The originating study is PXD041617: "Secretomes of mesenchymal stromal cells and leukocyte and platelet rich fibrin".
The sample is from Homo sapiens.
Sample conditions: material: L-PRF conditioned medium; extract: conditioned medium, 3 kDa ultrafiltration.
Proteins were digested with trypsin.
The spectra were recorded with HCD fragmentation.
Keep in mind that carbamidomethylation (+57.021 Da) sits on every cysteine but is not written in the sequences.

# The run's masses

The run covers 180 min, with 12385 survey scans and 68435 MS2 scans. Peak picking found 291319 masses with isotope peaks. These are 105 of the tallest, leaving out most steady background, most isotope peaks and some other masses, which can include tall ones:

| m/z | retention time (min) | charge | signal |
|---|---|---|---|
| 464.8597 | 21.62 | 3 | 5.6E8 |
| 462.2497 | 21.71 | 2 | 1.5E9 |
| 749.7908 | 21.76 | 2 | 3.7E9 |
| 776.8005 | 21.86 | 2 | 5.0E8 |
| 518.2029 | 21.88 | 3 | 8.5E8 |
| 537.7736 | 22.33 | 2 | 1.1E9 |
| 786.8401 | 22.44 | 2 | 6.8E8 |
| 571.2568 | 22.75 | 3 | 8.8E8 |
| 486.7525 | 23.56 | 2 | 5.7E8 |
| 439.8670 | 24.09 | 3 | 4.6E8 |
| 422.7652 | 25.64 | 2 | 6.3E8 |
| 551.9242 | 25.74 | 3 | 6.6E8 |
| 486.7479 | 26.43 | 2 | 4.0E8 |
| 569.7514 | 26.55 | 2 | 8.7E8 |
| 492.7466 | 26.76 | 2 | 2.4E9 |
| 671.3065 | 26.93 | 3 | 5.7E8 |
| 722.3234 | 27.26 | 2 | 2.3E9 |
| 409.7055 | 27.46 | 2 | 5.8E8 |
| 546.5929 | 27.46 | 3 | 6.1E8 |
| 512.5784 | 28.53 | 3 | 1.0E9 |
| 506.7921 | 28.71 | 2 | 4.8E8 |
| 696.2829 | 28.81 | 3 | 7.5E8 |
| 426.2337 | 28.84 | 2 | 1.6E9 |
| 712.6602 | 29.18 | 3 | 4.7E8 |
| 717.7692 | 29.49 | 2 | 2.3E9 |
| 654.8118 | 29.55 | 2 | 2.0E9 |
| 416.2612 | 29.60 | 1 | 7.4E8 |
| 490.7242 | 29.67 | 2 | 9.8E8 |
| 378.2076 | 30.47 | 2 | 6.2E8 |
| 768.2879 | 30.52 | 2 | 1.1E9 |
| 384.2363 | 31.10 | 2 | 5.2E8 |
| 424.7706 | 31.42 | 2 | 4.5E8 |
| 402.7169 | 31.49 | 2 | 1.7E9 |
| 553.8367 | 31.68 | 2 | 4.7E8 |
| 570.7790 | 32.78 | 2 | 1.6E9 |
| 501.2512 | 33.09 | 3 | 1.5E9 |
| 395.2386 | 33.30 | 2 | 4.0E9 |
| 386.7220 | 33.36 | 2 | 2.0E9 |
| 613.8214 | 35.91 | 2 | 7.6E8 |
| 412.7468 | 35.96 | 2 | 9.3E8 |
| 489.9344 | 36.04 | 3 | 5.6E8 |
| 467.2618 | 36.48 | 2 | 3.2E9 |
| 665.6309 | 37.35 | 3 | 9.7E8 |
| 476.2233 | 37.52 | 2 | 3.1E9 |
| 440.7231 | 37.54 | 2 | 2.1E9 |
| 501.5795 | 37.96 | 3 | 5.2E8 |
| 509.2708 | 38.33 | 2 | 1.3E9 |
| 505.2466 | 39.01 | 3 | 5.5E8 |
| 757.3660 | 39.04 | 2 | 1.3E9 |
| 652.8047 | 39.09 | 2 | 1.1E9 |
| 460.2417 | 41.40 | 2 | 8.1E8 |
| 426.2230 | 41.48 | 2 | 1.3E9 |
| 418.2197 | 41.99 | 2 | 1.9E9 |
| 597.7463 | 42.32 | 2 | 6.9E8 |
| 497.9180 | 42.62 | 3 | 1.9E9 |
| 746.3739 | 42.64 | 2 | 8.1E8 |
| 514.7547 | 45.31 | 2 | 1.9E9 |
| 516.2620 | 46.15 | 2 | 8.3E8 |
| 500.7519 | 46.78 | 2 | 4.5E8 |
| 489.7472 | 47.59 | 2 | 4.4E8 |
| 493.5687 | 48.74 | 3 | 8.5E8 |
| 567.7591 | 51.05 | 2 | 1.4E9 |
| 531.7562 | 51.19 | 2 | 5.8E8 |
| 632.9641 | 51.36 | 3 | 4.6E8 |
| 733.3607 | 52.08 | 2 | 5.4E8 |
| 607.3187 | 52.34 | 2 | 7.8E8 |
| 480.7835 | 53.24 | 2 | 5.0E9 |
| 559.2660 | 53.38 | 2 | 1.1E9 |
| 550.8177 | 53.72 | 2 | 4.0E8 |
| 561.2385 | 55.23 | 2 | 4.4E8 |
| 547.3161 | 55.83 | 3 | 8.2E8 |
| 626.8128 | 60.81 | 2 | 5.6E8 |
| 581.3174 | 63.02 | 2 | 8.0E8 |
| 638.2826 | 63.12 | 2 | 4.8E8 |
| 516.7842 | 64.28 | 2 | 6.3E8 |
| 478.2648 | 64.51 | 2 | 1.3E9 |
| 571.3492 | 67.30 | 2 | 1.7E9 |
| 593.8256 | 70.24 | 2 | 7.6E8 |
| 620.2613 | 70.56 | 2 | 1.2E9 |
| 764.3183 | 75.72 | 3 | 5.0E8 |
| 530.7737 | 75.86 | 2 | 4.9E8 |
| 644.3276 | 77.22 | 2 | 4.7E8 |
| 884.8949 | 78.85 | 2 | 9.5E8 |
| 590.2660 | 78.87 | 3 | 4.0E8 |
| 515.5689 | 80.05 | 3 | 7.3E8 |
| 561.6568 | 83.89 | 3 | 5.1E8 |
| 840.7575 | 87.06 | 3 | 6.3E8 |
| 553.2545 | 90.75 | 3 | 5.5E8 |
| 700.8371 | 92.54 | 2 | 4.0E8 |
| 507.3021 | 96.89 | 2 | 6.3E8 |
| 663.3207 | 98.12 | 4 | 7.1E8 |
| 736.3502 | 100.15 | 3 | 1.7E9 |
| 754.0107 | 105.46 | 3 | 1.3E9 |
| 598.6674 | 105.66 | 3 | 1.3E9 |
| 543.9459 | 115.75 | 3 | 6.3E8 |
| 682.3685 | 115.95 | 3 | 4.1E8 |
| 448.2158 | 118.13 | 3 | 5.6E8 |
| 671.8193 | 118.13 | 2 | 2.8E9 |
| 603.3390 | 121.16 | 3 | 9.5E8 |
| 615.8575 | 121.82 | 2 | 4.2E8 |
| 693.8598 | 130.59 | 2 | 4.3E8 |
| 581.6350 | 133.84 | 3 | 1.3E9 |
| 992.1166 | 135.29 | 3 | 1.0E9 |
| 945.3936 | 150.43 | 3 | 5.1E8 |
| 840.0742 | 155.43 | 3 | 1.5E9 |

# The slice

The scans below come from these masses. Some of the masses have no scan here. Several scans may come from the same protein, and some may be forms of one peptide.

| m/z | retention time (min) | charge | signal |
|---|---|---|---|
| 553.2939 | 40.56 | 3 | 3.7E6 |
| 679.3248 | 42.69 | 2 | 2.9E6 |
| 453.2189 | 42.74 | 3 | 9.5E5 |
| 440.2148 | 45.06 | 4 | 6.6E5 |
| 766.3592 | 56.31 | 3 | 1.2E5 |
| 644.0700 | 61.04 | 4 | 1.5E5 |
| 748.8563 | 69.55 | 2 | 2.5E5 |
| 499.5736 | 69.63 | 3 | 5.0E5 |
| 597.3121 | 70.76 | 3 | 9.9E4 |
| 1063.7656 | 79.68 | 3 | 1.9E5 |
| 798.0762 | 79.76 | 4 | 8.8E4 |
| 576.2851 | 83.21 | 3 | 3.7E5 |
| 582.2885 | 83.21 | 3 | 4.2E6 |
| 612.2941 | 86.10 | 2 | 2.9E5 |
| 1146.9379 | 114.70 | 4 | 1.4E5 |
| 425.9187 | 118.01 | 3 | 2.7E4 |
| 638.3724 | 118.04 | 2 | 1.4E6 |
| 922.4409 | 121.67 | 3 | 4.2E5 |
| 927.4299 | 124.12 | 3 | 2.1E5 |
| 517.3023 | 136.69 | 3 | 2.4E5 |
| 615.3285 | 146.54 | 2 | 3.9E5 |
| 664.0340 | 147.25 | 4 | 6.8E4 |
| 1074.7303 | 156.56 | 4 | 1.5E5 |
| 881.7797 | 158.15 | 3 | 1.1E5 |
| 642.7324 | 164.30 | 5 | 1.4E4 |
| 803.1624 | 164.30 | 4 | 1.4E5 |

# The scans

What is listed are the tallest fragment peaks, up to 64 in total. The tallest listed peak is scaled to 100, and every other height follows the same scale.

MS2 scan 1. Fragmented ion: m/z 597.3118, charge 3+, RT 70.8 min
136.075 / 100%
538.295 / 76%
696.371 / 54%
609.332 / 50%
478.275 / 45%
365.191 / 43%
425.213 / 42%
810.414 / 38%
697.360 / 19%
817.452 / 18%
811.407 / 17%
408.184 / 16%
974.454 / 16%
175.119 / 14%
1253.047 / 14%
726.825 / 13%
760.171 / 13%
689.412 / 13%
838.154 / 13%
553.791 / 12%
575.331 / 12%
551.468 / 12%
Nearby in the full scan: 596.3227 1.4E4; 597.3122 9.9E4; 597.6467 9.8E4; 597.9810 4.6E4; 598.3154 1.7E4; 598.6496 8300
Putative peptide: LNHLPLEYNSALYSR
Confidence: 0.99
Matched peaks: y1 (175.12); y3 (425.21); y4 (538.30); y5 (609.33); y6 (696.37); y7 (810.41); b3 (365.19); b4 (478.28); b5 (575.33); b7 (817.45); y3-NH3 (408.18); imm. Y (136.08)

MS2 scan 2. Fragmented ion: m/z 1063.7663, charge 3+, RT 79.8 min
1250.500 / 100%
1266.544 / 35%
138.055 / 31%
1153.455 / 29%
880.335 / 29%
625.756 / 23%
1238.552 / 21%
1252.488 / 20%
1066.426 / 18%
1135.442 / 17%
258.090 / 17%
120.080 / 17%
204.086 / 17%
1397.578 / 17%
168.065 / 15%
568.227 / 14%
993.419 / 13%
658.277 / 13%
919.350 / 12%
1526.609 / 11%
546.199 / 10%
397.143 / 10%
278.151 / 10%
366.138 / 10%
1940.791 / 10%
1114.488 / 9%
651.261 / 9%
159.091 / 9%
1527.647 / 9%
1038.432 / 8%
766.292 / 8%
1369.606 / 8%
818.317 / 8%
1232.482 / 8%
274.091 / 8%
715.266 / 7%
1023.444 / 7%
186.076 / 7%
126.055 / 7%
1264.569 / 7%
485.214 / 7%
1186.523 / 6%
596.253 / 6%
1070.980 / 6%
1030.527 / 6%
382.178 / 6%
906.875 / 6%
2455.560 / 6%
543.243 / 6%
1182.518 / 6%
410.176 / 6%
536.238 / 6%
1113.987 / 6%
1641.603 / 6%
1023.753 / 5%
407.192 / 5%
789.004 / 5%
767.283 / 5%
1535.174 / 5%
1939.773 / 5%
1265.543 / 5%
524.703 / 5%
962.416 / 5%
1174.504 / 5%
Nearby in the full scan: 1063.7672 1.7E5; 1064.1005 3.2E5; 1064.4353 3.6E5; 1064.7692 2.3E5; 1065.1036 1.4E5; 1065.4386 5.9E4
Putative peptide: RQEEDCTFSIMENNGQPCINDDEEMK
Confidence: 0.99
Matched peaks: y2 (278.15); y3 (407.19); y4 (536.24); y5 (651.26); y6 (766.29); y7 (880.34); y8 (993.42); y10 (1250.50); y10++ (625.76); b4 (543.24); b5 (658.28); b6 (818.32); b7 (919.35); b8 (1066.43); b9 (1153.46); b10 (1266.54); b11 (1397.58); b12 (1526.61); b16 (1939.77); y10-H2O (1232.48); b8-H2O++ (524.70); b9-H2O (1135.44); b9-H2O++ (568.23); a8 (1038.43); a10 (1238.55); int. PC (258.09); int. PCIN (485.21); int. PCINDD (715.27); imm. F (120.08); b16 13C (1940.79)

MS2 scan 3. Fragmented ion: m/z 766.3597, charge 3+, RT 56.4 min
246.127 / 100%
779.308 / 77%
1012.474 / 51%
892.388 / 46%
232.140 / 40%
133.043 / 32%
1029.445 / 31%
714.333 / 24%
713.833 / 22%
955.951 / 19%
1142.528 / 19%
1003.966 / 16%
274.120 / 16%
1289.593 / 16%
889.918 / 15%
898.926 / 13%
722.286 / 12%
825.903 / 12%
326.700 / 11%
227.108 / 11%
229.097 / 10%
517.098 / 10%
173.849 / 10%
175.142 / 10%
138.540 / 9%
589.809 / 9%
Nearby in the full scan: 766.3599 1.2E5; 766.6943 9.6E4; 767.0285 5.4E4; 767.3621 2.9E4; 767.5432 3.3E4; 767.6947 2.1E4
Putative peptide: CLNNQQLHFLHIGSCQDGR
Confidence: 0.99
Matched peaks: y2 (232.14); y6 (722.29); y7 (779.31); y8 (892.39); y9 (1029.45); y10 (1142.53); y11 (1289.59); y12++ (713.83); y17++ (1012.47); b2 (274.12); y15-NH3++ (889.92); y17-NH3++ (1003.97); a1 (133.04); a2 (246.13); y12++ 13C (714.33)

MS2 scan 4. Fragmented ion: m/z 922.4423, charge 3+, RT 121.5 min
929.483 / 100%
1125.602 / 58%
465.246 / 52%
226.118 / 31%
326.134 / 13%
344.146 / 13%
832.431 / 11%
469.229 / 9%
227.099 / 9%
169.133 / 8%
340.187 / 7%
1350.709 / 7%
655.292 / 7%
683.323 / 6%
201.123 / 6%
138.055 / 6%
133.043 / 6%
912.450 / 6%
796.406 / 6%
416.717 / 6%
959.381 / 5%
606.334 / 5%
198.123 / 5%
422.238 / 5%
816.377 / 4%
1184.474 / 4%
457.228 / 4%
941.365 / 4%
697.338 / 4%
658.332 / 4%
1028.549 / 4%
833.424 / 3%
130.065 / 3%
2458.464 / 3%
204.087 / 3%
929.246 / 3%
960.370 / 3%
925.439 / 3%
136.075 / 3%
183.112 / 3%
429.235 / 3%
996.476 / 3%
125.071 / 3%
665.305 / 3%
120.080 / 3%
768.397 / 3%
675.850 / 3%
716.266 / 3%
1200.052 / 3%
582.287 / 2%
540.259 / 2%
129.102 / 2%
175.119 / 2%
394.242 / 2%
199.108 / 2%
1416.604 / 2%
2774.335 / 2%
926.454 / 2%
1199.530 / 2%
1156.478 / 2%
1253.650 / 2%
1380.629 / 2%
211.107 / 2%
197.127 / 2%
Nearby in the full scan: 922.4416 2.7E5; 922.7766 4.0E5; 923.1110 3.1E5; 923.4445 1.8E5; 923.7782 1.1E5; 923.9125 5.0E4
Putative peptide: EVDLPEIEADSGCPQPVPPENGFIR
Confidence: 0.99
Matched peaks: y1 (175.12); y5 (606.33); y7 (832.43); y7++ (416.72); y8 (929.48); y8++ (465.25); y9 (1028.55); y10 (1125.60); y11 (1253.65); y12 (1350.71); y12++ (675.85); b3 (344.15); b4 (457.23); b6 (683.32); b7 (796.41); b8 (925.44); b9 (996.48); y8-NH3 (912.45); b2-H2O (211.11); b3-H2O (326.13); b6-H2O (665.31); a2 (201.12); a4 (429.24); int. PV-CO (169.13); int. PV (197.13); int. PQ-CO (198.12); int. PQ (226.12); int. LPE (340.19); int. PQPV (422.24); int. PEIE (469.23); int. PEIEAD (655.29); imm. F (120.08); imm. C(cam) (133.04)

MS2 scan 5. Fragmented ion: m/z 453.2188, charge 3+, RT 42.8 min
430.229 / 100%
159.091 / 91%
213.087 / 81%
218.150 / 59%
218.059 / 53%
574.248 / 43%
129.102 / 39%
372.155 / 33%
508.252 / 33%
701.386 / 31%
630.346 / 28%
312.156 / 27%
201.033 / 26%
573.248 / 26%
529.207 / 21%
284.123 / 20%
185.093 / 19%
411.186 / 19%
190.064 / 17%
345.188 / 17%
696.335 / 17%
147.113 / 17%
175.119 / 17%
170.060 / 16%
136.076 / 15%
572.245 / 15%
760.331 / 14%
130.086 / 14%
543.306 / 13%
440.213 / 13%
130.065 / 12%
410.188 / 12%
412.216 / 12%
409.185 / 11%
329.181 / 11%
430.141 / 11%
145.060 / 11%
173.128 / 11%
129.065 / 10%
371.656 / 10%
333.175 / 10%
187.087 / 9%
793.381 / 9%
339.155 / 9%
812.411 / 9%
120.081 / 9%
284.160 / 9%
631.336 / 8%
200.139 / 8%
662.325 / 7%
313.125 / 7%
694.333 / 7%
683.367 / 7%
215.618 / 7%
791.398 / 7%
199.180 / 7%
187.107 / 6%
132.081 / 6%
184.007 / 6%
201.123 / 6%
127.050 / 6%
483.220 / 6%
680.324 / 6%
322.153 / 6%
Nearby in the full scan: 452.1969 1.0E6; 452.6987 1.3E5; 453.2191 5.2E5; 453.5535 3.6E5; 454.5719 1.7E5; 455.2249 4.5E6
Putative peptide: GCPDVQASLPDAK
Confidence: 0.99
Matched peaks: y1 (147.11); y2 (218.15); y3 (333.18); y4 (430.23); y4++ (215.62); y6 (630.35); y7 (701.39); b2 (218.06); b4 (430.14); b5 (529.21); y1-H2O (129.10); y1-NH3 (130.09); y2-H2O (200.14); y2-NH3 (201.12); y4-H2O (412.22); y7-H2O (683.37); y8-NH3 (812.41); a2 (190.06); int. PDA (284.12); int. PDV (312.16); int. PDVQ (440.21)

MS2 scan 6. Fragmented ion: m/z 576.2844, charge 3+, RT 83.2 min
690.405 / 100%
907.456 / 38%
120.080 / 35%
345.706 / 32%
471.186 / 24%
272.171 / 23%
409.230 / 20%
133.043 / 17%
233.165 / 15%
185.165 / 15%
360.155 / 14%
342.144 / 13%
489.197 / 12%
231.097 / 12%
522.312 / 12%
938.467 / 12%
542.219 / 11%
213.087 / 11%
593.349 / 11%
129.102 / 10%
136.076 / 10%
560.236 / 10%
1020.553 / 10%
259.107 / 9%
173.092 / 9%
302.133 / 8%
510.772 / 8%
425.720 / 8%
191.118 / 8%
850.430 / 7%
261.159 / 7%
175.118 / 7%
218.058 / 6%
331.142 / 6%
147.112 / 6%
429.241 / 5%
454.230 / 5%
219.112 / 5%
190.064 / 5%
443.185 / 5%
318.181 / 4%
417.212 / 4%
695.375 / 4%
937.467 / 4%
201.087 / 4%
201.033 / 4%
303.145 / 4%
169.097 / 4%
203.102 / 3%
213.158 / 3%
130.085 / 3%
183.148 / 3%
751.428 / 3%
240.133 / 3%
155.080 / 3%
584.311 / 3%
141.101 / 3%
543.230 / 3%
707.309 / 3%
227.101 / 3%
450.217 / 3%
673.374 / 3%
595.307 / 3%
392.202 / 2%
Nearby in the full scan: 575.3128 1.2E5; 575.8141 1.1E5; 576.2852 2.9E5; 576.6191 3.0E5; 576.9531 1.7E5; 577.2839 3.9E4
Putative peptide: (-18.01)-EFTEAFLGCPAIHPR
Confidence: 0.75
Matched peaks: y1 (175.12); y2 (272.17); y3 (409.23); y4 (522.31); y5 (593.35); y6 (690.41); y6++ (345.71); y7 (850.43); y7++ (425.72); y8 (907.46); y8++ (454.23); y9 (1020.55); y9++ (510.77); y10++ (584.31); b2 (259.11); b3 (360.16); b4 (489.20); b5 (560.24); b6 (707.31); y3-NH3 (392.20); y6-NH3 (673.37); y7-NH3++ (417.21); b3-H2O (342.14); b4-H2O (471.19); b5-H2O (542.22); int. PA-CO (141.10); int. PA (169.10); int. EA-CO (173.09); int. GC-CO (190.06); int. AF-CO (191.12); int. EA (201.09); int. TE-CO (203.10); int. TE-H2O (213.09); int. GC (218.06); int. AF (219.11); int. TE (231.10); int. FL-CO (233.17); int. FL (261.16); int. TEA (302.13); int. FLG (318.18); int. LGC (331.14); imm. F (120.08); imm. C(cam) (133.04)

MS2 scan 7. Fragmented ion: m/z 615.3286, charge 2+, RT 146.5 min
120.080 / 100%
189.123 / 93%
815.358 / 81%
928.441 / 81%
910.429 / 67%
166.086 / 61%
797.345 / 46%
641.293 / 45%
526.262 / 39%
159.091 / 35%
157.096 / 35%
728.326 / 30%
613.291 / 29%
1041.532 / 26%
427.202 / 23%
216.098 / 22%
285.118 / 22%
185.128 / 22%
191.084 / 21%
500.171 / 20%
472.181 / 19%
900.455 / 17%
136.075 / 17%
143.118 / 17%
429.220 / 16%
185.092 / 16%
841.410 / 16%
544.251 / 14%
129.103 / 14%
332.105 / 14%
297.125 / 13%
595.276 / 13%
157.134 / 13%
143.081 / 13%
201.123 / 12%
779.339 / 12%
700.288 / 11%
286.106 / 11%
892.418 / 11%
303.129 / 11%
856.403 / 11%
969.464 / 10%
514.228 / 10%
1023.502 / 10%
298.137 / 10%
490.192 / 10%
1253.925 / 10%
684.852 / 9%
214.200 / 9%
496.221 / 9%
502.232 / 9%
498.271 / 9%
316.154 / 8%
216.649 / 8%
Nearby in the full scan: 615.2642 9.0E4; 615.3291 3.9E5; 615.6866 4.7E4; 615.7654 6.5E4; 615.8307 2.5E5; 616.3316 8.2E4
Putative peptide: SPPTMVDSLLAV
Confidence: 0.99
Matched peaks: y2 (189.12); b2 (185.09); b5 (514.23); b7 (728.33); b8 (815.36); b9 (928.44); b10 (1041.53); b5-H2O (496.22); b8-H2O (797.35); b9-H2O (910.43); a2 (157.10); int. LA-CO (157.13); int. LA (185.13); int. SL (201.12); int. PPTM (427.20); int. PPTMVD (641.29)

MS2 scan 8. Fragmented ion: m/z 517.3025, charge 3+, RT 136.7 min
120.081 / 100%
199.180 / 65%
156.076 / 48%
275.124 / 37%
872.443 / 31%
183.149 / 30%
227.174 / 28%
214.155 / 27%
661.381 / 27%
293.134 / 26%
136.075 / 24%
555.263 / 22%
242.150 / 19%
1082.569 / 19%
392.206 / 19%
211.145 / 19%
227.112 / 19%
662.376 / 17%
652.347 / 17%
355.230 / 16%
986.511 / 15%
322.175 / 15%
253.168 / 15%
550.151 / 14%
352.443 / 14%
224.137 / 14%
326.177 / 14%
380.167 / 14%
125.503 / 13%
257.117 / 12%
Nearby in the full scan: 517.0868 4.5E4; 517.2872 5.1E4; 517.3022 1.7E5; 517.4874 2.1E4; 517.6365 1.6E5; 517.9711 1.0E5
Putative peptide: LLQLPLGFLYVHH
Confidence: 0.99
Matched peaks: y1 (156.08); y2 (293.13); y3 (392.21); y4 (555.26); y7 (872.44); y9 (1082.57); y11++ (662.38); b2 (227.17); b3 (355.23); y2-H2O (275.12); a2 (199.18); int. LP-CO (183.15); int. LP (211.15); int. LQ-CO (214.16); int. LQ (242.15); imm. F (120.08); imm. Y (136.08)

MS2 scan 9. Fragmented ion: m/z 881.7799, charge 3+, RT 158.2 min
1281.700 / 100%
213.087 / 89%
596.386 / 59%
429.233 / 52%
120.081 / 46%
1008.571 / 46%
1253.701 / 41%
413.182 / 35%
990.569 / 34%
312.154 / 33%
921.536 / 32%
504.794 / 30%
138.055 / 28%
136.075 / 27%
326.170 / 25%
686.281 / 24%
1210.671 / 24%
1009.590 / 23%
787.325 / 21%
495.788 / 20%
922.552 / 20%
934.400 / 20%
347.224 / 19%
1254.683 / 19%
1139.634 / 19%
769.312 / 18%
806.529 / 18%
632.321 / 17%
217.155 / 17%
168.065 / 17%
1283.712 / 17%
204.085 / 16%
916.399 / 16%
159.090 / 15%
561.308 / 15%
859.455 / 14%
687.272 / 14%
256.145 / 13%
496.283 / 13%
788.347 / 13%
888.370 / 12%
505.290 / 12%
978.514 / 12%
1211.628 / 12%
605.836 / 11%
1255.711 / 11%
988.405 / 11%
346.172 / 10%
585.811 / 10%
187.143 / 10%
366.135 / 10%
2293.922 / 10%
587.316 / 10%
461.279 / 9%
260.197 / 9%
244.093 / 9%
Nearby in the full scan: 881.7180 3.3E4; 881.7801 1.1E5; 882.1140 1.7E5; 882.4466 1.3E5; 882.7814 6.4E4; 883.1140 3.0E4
Putative peptide: RVINLPLDSMAAPWETGDTFPDVV
Confidence: 0.90
Matched peaks: y2 (217.16); y4 (429.23); b5 (596.39); b6++ (347.22); b7 (806.53); b8 (921.54); b8++ (461.28); b9 (1008.57); b9++ (504.79); b10 (1139.63); b11 (1210.67); b11++ (605.84); b12 (1281.70); b2-NH3++ (120.08); b9-H2O (990.57); b9-H2O++ (495.79); b9-NH3++ (496.28); b10-H2O++ (561.31); a12 (1253.70); int. PD (213.09); int. PDV (312.15); int. PLD (326.17); int. PWE (413.18); int. PWETGD (686.28); imm. W (159.09)

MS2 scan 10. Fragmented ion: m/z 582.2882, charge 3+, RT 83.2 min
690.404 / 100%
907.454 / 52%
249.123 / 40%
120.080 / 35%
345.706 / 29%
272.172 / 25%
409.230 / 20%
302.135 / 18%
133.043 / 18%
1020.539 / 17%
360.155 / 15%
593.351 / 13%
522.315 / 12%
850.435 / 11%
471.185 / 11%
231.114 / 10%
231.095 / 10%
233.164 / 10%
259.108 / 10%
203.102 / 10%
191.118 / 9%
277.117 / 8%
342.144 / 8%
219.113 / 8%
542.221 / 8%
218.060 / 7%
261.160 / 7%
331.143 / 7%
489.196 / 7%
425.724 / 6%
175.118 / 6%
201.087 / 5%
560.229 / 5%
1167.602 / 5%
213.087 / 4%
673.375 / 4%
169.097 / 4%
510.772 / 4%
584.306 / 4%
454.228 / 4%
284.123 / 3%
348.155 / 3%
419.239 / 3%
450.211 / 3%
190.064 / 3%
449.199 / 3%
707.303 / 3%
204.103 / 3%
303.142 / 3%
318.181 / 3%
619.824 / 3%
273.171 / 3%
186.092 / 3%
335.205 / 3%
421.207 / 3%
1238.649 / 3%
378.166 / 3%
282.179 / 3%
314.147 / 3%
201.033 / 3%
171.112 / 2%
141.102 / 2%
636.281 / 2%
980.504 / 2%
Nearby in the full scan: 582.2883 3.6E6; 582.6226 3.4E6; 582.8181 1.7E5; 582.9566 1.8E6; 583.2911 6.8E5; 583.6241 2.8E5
Putative peptide: EFTEAFLGCPAIHPR
Confidence: 0.99
Matched peaks: y1 (175.12); y2 (272.17); y3 (409.23); y4 (522.32); y5 (593.35); y6 (690.40); y6++ (345.71); y7 (850.44); y7++ (425.72); y8 (907.45); y8++ (454.23); y9 (1020.54); y9++ (510.77); y10 (1167.60); y10++ (584.31); y11 (1238.65); y11++ (619.82); b2 (277.12); b3 (378.17); y6-NH3 (673.38); b2-H2O (259.11); b3-H2O (360.16); b4-H2O (489.20); b5-H2O (560.23); b6-H2O (707.30); a2 (249.12); int. PA-CO (141.10); int. PA (169.10); int. LG (171.11); int. GC-CO (190.06); int. AF-CO (191.12); int. EA (201.09); int. TE-CO (203.10); int. TE-H2O (213.09); int. GC (218.06); int. AF (219.11); int. TE (231.10); int. FL-CO (233.16); int. FL (261.16); int. PAI (282.18); int. TEA-H2O (284.12); int. TEA (302.14); int. FLG (318.18); int. LGC (331.14); int. EAF (348.16); int. PAIH (419.24); int. FTEA (449.20); imm. F (120.08); imm. C(cam) (133.04)

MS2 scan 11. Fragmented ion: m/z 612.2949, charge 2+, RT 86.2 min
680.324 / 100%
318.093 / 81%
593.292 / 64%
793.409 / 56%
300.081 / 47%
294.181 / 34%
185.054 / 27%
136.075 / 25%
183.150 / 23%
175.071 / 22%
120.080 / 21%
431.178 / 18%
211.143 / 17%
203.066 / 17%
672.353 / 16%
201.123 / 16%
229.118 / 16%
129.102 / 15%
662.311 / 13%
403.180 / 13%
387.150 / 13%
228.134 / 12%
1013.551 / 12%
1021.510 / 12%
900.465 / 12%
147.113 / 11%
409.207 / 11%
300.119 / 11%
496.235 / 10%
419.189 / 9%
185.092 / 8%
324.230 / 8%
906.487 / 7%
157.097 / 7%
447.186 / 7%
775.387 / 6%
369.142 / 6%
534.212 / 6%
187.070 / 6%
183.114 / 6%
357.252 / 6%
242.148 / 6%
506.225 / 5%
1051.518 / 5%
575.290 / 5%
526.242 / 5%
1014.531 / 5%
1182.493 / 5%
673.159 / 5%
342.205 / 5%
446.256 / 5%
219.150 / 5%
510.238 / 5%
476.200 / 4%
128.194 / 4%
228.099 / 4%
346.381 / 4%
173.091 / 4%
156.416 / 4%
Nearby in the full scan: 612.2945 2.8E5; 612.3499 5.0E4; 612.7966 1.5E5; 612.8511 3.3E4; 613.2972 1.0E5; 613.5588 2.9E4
Putative peptide: DSDLLSPSDFK
Confidence: 0.99
Matched peaks: y1 (147.11); y2 (294.18); y3 (409.21); y4 (496.24); y5 (593.29); y6 (680.32); y7 (793.41); y8 (906.49); y9 (1021.51); b2 (203.07); b3 (318.09); b4 (431.18); y1-H2O (129.10); y6-H2O (662.31); b2-H2O (185.05); b3-H2O (300.08); a2 (175.07); a4 (403.18); int. SP-CO (157.10); int. LS-H2O (183.11); int. SP (185.09); int. LS (201.12); int. DL (229.12); int. PSD (300.12); int. DLL (342.21); int. SPSD (387.15); int. PSDF (447.19); imm. F (120.08)

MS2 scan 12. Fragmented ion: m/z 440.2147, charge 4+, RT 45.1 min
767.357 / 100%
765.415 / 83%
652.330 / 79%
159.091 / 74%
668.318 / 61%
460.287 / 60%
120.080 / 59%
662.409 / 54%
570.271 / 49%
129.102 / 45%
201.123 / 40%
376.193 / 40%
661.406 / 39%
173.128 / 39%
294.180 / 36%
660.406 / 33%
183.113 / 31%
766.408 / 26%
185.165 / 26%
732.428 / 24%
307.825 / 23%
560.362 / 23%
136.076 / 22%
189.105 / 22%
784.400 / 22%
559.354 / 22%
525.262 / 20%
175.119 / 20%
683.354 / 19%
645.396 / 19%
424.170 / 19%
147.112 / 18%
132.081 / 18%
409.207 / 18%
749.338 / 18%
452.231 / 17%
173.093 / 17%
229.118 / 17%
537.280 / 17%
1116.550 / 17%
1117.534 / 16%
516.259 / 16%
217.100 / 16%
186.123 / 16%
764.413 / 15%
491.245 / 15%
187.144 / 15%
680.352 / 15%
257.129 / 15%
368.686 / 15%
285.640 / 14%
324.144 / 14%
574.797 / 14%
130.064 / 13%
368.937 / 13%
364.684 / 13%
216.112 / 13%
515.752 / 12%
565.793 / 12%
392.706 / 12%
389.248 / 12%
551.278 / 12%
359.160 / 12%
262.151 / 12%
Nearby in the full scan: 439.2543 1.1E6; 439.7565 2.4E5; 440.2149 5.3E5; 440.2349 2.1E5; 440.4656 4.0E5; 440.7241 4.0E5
Putative peptide: (+43.01)-GWHWVGAHTLGHNSR
Confidence: 0.80
Matched peaks: y1 (175.12); y2 (262.15); y3 (376.19); y4++ (257.13); y5 (570.27); y5++ (285.64); y6 (683.35); y7 (784.40); y7++ (392.71); y8+++ (307.83); y10++ (525.26); y11++ (574.80); y13+++ (491.25); y13++++ (368.69); b3 (424.17); b9+++ (359.16); y8-H2O++ (452.23); y10-H2O++ (516.26); y11-H2O++ (565.79); imm. W (159.09); y13++++ 13C (368.94)

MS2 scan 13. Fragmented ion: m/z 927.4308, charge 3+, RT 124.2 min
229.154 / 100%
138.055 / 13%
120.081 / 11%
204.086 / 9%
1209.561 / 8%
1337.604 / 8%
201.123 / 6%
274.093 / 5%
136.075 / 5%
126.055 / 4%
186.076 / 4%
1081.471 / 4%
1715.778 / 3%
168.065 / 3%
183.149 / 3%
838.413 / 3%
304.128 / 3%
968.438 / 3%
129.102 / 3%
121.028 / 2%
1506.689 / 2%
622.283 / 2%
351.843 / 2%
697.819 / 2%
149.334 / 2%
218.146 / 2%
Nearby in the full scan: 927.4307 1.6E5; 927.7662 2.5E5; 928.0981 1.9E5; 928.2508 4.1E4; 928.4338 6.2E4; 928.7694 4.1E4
Putative peptide: DLTSLGHNENQQGSFSSQGGSSFSVPI
Confidence: 0.90
Matched peaks: y2 (229.15); b8 (838.41); b10 (1081.47); b11 (1209.56); b12 (1337.60); b13++ (697.82); b16 (1715.78); a2 (201.12); imm. F (120.08)

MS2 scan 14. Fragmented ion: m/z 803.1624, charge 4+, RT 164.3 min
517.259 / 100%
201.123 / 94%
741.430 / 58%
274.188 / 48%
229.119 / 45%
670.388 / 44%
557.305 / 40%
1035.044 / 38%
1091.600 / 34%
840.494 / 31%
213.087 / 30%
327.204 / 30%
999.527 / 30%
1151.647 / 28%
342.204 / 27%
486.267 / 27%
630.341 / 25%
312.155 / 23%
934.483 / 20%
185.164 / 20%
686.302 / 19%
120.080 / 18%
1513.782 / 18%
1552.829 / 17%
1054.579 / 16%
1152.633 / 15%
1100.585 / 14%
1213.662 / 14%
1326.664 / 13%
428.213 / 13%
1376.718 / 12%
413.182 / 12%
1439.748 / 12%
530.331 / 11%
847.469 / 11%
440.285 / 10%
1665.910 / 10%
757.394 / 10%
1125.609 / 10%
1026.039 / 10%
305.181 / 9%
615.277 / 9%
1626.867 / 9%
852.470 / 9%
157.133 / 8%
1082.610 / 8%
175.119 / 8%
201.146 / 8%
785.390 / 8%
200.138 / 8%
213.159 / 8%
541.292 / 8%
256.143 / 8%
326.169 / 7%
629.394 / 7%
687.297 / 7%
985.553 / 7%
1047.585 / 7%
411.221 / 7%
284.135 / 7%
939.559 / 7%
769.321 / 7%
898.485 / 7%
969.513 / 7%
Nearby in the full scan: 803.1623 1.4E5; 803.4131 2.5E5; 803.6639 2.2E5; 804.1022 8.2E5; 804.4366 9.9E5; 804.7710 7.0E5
Putative peptide: VINLPLDSMAAPWETGDTFPDVVAIAPDVR
Confidence: 0.99
Matched peaks: y1 (175.12); y2 (274.19); y4 (486.27); y5 (557.31); y6 (670.39); y7 (741.43); y8 (840.49); y9 (939.56); y11 (1151.65); b2 (213.16); b3 (327.20); b4 (440.29); b8 (852.47); b10 (1054.58); b11 (1125.61); a2 (185.16); int. PDV (312.16); int. PLD (326.17); int. PDVV (411.22); int. PWE (413.18); int. PLDSMA (615.28); imm. F (120.08)
Further peaks fit a co-eluting peptide: DILATNGVIHYIDELLIPDSAK, charge 3, m/z 804.10; its peaks: b2 (229.12); y3 (305.18); b3 (342.20); y5 (517.26); y9 (985.55); y10 (1100.59); y11 (1213.66); y13 (1513.78); y14 (1626.87)

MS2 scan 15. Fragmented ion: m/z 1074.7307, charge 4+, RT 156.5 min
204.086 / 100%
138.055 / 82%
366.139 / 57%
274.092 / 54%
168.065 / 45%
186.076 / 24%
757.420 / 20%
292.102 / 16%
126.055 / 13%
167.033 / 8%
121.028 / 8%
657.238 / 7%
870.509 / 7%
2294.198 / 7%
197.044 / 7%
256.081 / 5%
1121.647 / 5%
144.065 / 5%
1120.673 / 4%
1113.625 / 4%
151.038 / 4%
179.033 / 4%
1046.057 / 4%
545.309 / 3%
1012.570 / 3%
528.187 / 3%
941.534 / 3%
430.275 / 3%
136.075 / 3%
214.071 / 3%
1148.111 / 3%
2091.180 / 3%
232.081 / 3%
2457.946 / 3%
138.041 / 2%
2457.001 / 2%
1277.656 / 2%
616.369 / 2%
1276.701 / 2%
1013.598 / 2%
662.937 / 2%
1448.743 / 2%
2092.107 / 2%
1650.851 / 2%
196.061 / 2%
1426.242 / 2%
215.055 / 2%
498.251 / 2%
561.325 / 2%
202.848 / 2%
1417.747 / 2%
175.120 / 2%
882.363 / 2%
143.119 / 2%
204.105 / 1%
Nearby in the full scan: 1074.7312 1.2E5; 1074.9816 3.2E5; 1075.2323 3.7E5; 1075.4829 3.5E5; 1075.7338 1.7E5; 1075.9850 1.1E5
Putative peptide: GFGVAIVGN(+2204.77)YTAALPTEAALR
Confidence: 0.90
Matched peaks: y1 (175.12); y4 (430.28); y7 (757.42); y8 (870.51); y9 (941.53); y10 (1012.57); y11 (1113.63); y12 (1276.70); b6 (545.31); HexNAc fragment oxonium (138.06); HexNAc fragment oxonium (144.07); HexNAc-2H2O oxonium (168.07); HexNAc-H2O oxonium (186.08); HexNAc oxonium (204.09); NeuAc-H2O oxonium (274.09); NeuAc oxonium (292.10); HexHexNAc oxonium (366.14); Hex2HexNAc oxonium (528.19); HexHexNAcNeuAc oxonium (657.24); Y0++ (1046.06); Y1 (2294.20); imm. Y (136.08)

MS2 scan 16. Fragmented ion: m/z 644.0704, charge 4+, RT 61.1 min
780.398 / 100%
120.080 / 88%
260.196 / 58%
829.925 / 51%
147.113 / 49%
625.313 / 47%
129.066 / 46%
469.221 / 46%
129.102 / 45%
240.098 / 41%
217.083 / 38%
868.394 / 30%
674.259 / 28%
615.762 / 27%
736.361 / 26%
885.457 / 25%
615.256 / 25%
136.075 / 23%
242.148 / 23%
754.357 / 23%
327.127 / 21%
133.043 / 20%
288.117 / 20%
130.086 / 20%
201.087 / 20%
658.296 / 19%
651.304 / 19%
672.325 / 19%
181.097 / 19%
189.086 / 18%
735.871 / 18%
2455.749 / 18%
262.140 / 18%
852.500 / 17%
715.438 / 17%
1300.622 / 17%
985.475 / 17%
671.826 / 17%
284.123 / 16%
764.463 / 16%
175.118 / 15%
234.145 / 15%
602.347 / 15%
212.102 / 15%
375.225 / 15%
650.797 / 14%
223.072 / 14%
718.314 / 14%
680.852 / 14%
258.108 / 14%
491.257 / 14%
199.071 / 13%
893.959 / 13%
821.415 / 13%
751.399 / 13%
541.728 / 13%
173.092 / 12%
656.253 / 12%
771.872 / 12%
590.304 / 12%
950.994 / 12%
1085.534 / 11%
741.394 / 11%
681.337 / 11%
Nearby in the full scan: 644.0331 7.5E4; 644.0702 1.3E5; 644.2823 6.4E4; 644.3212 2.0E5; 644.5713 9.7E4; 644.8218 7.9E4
Putative peptide: EQSEAELQVAQQENHHLNLDLK
Confidence: 0.99
Matched peaks: y1 (147.11); y2 (260.20); y3 (375.23); y5 (602.35); y6 (715.44); y7 (852.50); y11++ (680.85); y13++ (780.40); y14++ (829.93); y15++ (893.96); b2 (258.11); b6 (674.26); y1-H2O (129.10); y1-NH3 (130.09); y11-NH3++ (672.33); y12-H2O++ (735.87); y12-NH3++ (736.36); y13-NH3++ (771.87); y14-NH3++ (821.42); y15-NH3++ (885.46); b2-H2O (240.10); b3-H2O (327.13); b6-H2O (656.25); int. SEA (288.12)

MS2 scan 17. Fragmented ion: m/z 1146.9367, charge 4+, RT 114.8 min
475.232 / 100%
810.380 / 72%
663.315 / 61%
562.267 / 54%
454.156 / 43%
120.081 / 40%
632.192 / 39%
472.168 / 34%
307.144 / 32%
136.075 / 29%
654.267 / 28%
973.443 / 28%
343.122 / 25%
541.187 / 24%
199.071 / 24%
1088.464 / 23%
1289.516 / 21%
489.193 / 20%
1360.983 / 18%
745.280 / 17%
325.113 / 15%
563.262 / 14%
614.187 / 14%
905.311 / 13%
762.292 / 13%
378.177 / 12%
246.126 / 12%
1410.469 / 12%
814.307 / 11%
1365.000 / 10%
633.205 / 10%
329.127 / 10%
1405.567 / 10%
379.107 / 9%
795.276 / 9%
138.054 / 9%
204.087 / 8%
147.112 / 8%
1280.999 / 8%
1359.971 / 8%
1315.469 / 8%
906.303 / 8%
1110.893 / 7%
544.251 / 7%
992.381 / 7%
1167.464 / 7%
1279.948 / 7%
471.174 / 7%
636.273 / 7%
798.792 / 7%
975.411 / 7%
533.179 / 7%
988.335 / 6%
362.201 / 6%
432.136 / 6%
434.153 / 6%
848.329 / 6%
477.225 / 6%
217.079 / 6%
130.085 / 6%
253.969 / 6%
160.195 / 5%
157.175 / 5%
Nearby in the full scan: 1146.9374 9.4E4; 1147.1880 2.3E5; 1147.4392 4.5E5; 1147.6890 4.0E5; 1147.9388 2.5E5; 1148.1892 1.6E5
Putative peptide: (-17.03)-QSGSECICMSPEEDCSHHSEDLCVFDTDSNDYFTSPACK
Confidence: 0.90
Matched peaks: y1 (147.11); y2 (307.14); y3 (378.18); y4 (475.23); y5 (562.27); y6 (663.32); y7 (810.38); y8 (973.44); y9 (1088.46); b2 (199.07); b4 (343.12); b5 (472.17); b6 (632.19); b7 (745.28); b8 (905.31); b22++ (1279.95); b23++ (1359.97); y1-NH3 (130.09); y5-H2O (544.25); y11-H2O++ (636.27); b4-H2O (325.11); b5-H2O (454.16); b6-H2O (614.19); int. PAC (329.13); int. CMS (379.11); int. DSND (432.14); int. CIC (434.15); int. PEED (471.17); imm. F (120.08); imm. Y (136.08)

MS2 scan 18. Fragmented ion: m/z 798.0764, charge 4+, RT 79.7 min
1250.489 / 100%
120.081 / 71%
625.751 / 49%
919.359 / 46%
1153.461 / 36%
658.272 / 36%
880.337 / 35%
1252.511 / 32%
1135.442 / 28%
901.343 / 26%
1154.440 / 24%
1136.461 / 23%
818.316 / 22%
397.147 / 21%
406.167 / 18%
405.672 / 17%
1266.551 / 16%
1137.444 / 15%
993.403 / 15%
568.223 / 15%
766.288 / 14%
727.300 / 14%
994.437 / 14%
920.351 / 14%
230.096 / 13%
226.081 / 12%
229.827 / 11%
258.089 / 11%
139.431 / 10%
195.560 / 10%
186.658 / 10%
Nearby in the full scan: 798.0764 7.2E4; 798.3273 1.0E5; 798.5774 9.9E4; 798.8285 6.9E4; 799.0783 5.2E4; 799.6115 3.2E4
Same neutral mass as scan 2, in a different charge state and at about the same time. The peaks in common include that scan's b7, b9, b10, y6, y7, y8, y10 and y10++.
Putative peptide: RQEEDCTFSIMENNGQPCINDDEEMK
Confidence: 0.90
Matched peaks: y6 (766.29); y7 (880.34); y8 (993.40); y10 (1250.49); y10++ (625.75); b5 (658.27); b6 (818.32); b7 (919.36); b9 (1153.46); b10 (1266.55); b7-H2O (901.34); b9-H2O (1135.44); b9-H2O++ (568.22); int. PC-CO (230.10); int. PC (258.09); imm. F (120.08)

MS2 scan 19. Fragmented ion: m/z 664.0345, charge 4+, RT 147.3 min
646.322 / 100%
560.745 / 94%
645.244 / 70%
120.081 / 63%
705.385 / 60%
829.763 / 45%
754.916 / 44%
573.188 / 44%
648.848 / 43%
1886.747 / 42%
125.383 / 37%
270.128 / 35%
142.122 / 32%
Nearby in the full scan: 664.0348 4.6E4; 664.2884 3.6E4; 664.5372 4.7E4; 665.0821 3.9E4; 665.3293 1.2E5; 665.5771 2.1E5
Putative peptide: CPINCLLGDFGPWSDCDPCIEK
Confidence: 0.60
Matched peaks: y5 (646.32); b5 (645.24); imm. F (120.08)

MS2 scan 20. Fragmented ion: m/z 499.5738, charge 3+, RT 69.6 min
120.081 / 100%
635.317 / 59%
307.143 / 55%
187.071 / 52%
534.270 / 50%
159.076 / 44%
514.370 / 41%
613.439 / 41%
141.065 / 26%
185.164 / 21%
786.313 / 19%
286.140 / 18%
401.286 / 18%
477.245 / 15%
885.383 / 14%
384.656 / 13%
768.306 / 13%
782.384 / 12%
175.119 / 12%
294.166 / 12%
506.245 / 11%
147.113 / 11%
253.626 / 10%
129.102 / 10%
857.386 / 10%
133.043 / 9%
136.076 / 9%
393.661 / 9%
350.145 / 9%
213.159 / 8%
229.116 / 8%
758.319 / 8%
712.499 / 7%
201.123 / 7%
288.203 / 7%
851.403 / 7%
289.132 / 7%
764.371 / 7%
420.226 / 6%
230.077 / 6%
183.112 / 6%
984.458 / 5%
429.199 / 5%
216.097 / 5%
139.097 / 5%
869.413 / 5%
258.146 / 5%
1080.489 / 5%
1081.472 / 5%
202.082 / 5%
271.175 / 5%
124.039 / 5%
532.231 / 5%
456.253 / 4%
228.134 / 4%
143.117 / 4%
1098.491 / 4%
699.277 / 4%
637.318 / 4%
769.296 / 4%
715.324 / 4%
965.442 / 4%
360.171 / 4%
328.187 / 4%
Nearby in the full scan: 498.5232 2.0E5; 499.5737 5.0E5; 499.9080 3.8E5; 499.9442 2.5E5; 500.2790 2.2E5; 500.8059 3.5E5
Putative peptide: GEVLDNSFTGGICK
Confidence: 0.99
Matched peaks: y1 (147.11); y2 (307.14); y3 (420.23); y4 (477.25); y5 (534.27); y6 (635.32); y7 (782.38); y8 (869.41); y10 (1098.49); b2 (187.07); b3 (286.14); b7 (715.32); y1-H2O (129.10); y2-H2O (289.13); y7-H2O (764.37); y8-H2O (851.40); y9-H2O (965.44); a2 (159.08); a3 (258.15); int. VL-CO (185.16); int. EV-CO (201.12); int. NS (202.08); int. VL (213.16); int. TGG (216.10); int. GGI (228.13); int. EV (229.12); int. DN (230.08); int. VLD (328.19); imm. F (120.08); imm. C(cam) (133.04)

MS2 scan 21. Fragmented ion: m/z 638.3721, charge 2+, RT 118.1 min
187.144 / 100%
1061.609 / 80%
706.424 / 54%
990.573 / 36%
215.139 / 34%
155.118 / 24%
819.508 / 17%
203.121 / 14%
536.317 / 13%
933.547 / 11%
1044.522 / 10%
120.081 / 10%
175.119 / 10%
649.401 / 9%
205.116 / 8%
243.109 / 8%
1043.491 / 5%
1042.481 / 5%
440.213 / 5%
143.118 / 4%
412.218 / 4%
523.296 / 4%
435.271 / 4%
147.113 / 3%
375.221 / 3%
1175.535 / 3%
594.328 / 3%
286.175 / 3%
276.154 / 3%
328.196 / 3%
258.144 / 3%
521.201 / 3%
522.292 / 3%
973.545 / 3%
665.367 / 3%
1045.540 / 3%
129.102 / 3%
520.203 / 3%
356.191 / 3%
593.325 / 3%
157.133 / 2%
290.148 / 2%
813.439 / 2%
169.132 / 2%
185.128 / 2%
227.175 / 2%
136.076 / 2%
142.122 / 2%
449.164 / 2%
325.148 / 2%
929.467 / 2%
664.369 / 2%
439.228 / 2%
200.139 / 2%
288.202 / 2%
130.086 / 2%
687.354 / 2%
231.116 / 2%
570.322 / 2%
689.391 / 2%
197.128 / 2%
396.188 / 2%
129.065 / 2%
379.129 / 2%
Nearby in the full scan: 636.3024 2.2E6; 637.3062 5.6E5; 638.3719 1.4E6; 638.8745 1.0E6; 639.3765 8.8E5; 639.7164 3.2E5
Putative peptide: TLAGNLGLTFLR
Confidence: 0.99
Matched peaks: y1 (175.12); y2 (288.20); y3 (435.27); y4 (536.32); y5 (649.40); y6 (706.42); y7 (819.51); y8 (933.55); y9 (990.57); y10 (1061.61); b2 (215.14); b3 (286.18); b6 (570.32); y6-NH3 (689.39); y9-NH3 (973.55); b2-H2O (197.13); b5-H2O (439.23); b5-NH3 (440.21); a2 (187.14); int. AG (129.07); int. LA-CO (157.13); int. LA (185.13); int. AGN (243.11); int. LAGN (356.19); imm. F (120.08)

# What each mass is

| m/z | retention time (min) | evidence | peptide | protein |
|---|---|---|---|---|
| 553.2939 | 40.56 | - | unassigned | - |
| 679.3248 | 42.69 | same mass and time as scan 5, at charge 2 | GCPDVQASLPDAK | PGLYRP2 |
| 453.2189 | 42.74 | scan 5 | GCPDVQASLPDAK | PGLYRP2 |
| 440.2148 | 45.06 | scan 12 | (+43.01)-GWHWVGAHTLGHNSR (uncertain) | PGLYRP2, if the peptide is right |
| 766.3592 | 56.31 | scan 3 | CLNNQQLHFLHIGSCQDGR | C6 |
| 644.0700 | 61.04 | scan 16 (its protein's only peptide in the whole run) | EQSEAELQVAQQENHHLNLDLK | CALCOCO1 (rests on one peptide) |
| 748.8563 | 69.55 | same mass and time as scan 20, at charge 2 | GEVLDNSFTGGICK | C6 |
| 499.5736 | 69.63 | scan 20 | GEVLDNSFTGGICK | C6 |
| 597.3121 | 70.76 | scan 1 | LNHLPLEYNSALYSR | C6 |
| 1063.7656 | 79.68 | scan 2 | RQEEDCTFSIMENNGQPCINDDEEMK | C6 |
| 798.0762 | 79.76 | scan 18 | RQEEDCTFSIMENNGQPCINDDEEMK | C6 |
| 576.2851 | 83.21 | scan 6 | (-18.01)-EFTEAFLGCPAIHPR (uncertain) | PGLYRP2, if the peptide is right |
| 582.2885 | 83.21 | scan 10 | EFTEAFLGCPAIHPR | PGLYRP2 |
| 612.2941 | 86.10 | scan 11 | DSDLLSPSDFK | MASP1 |
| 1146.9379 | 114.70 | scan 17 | (-17.03)-QSGSECICMSPEEDCSHHSEDLCVFDTDSNDYFTSPACK | C6 |
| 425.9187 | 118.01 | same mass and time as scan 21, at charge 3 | TLAGNLGLTFLR | PGLYRP2 |
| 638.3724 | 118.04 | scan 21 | TLAGNLGLTFLR | PGLYRP2 |
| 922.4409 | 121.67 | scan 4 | EVDLPEIEADSGCPQPVPPENGFIR | C6 |
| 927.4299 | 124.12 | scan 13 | DLTSLGHNENQQGSFSSQGGSSFSVPI | C6 |
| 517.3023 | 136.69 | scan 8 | LLQLPLGFLYVHH | PGLYRP2 |
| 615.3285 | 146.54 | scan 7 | SPPTMVDSLLAV | PGLYRP2 |
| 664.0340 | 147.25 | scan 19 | CPINCLLGDFGPWSDCDPCIEK (uncertain) | C6, if the peptide is right |
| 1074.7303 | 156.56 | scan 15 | GFGVAIVGN(+2204.77)YTAALPTEAALR | PGLYRP2 |
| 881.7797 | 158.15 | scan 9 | RVINLPLDSMAAPWETGDTFPDVV | PGLYRP2 |
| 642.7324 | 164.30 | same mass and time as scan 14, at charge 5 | VINLPLDSMAAPWETGDTFPDVVAIAPDVR | PGLYRP2 |
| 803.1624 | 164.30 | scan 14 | VINLPLDSMAAPWETGDTFPDVVAIAPDVR | PGLYRP2 |

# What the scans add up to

- Scans 1, 2, 3, 4, 13, 17, 18 and 20: 7 peptides of Complement component C6 (C6, P13671). These scans cover residues 206-219, 257-283, 342-356, 606-656, 779-817 and 823-841 of its 934 residues. Scan 19 may belong here too.
- Scans 5, 7, 8, 9, 10, 14, 15 and 21: 8 peptides of N-acetylmuramoyl-L-alanine amidase (PGLYRP2, Q96PD5). These scans cover residues 136-166, 195-207, 210-233, 371-385, 399-411 and 477-497 of its 576 residues. Scans 6 and 12 may belong here too.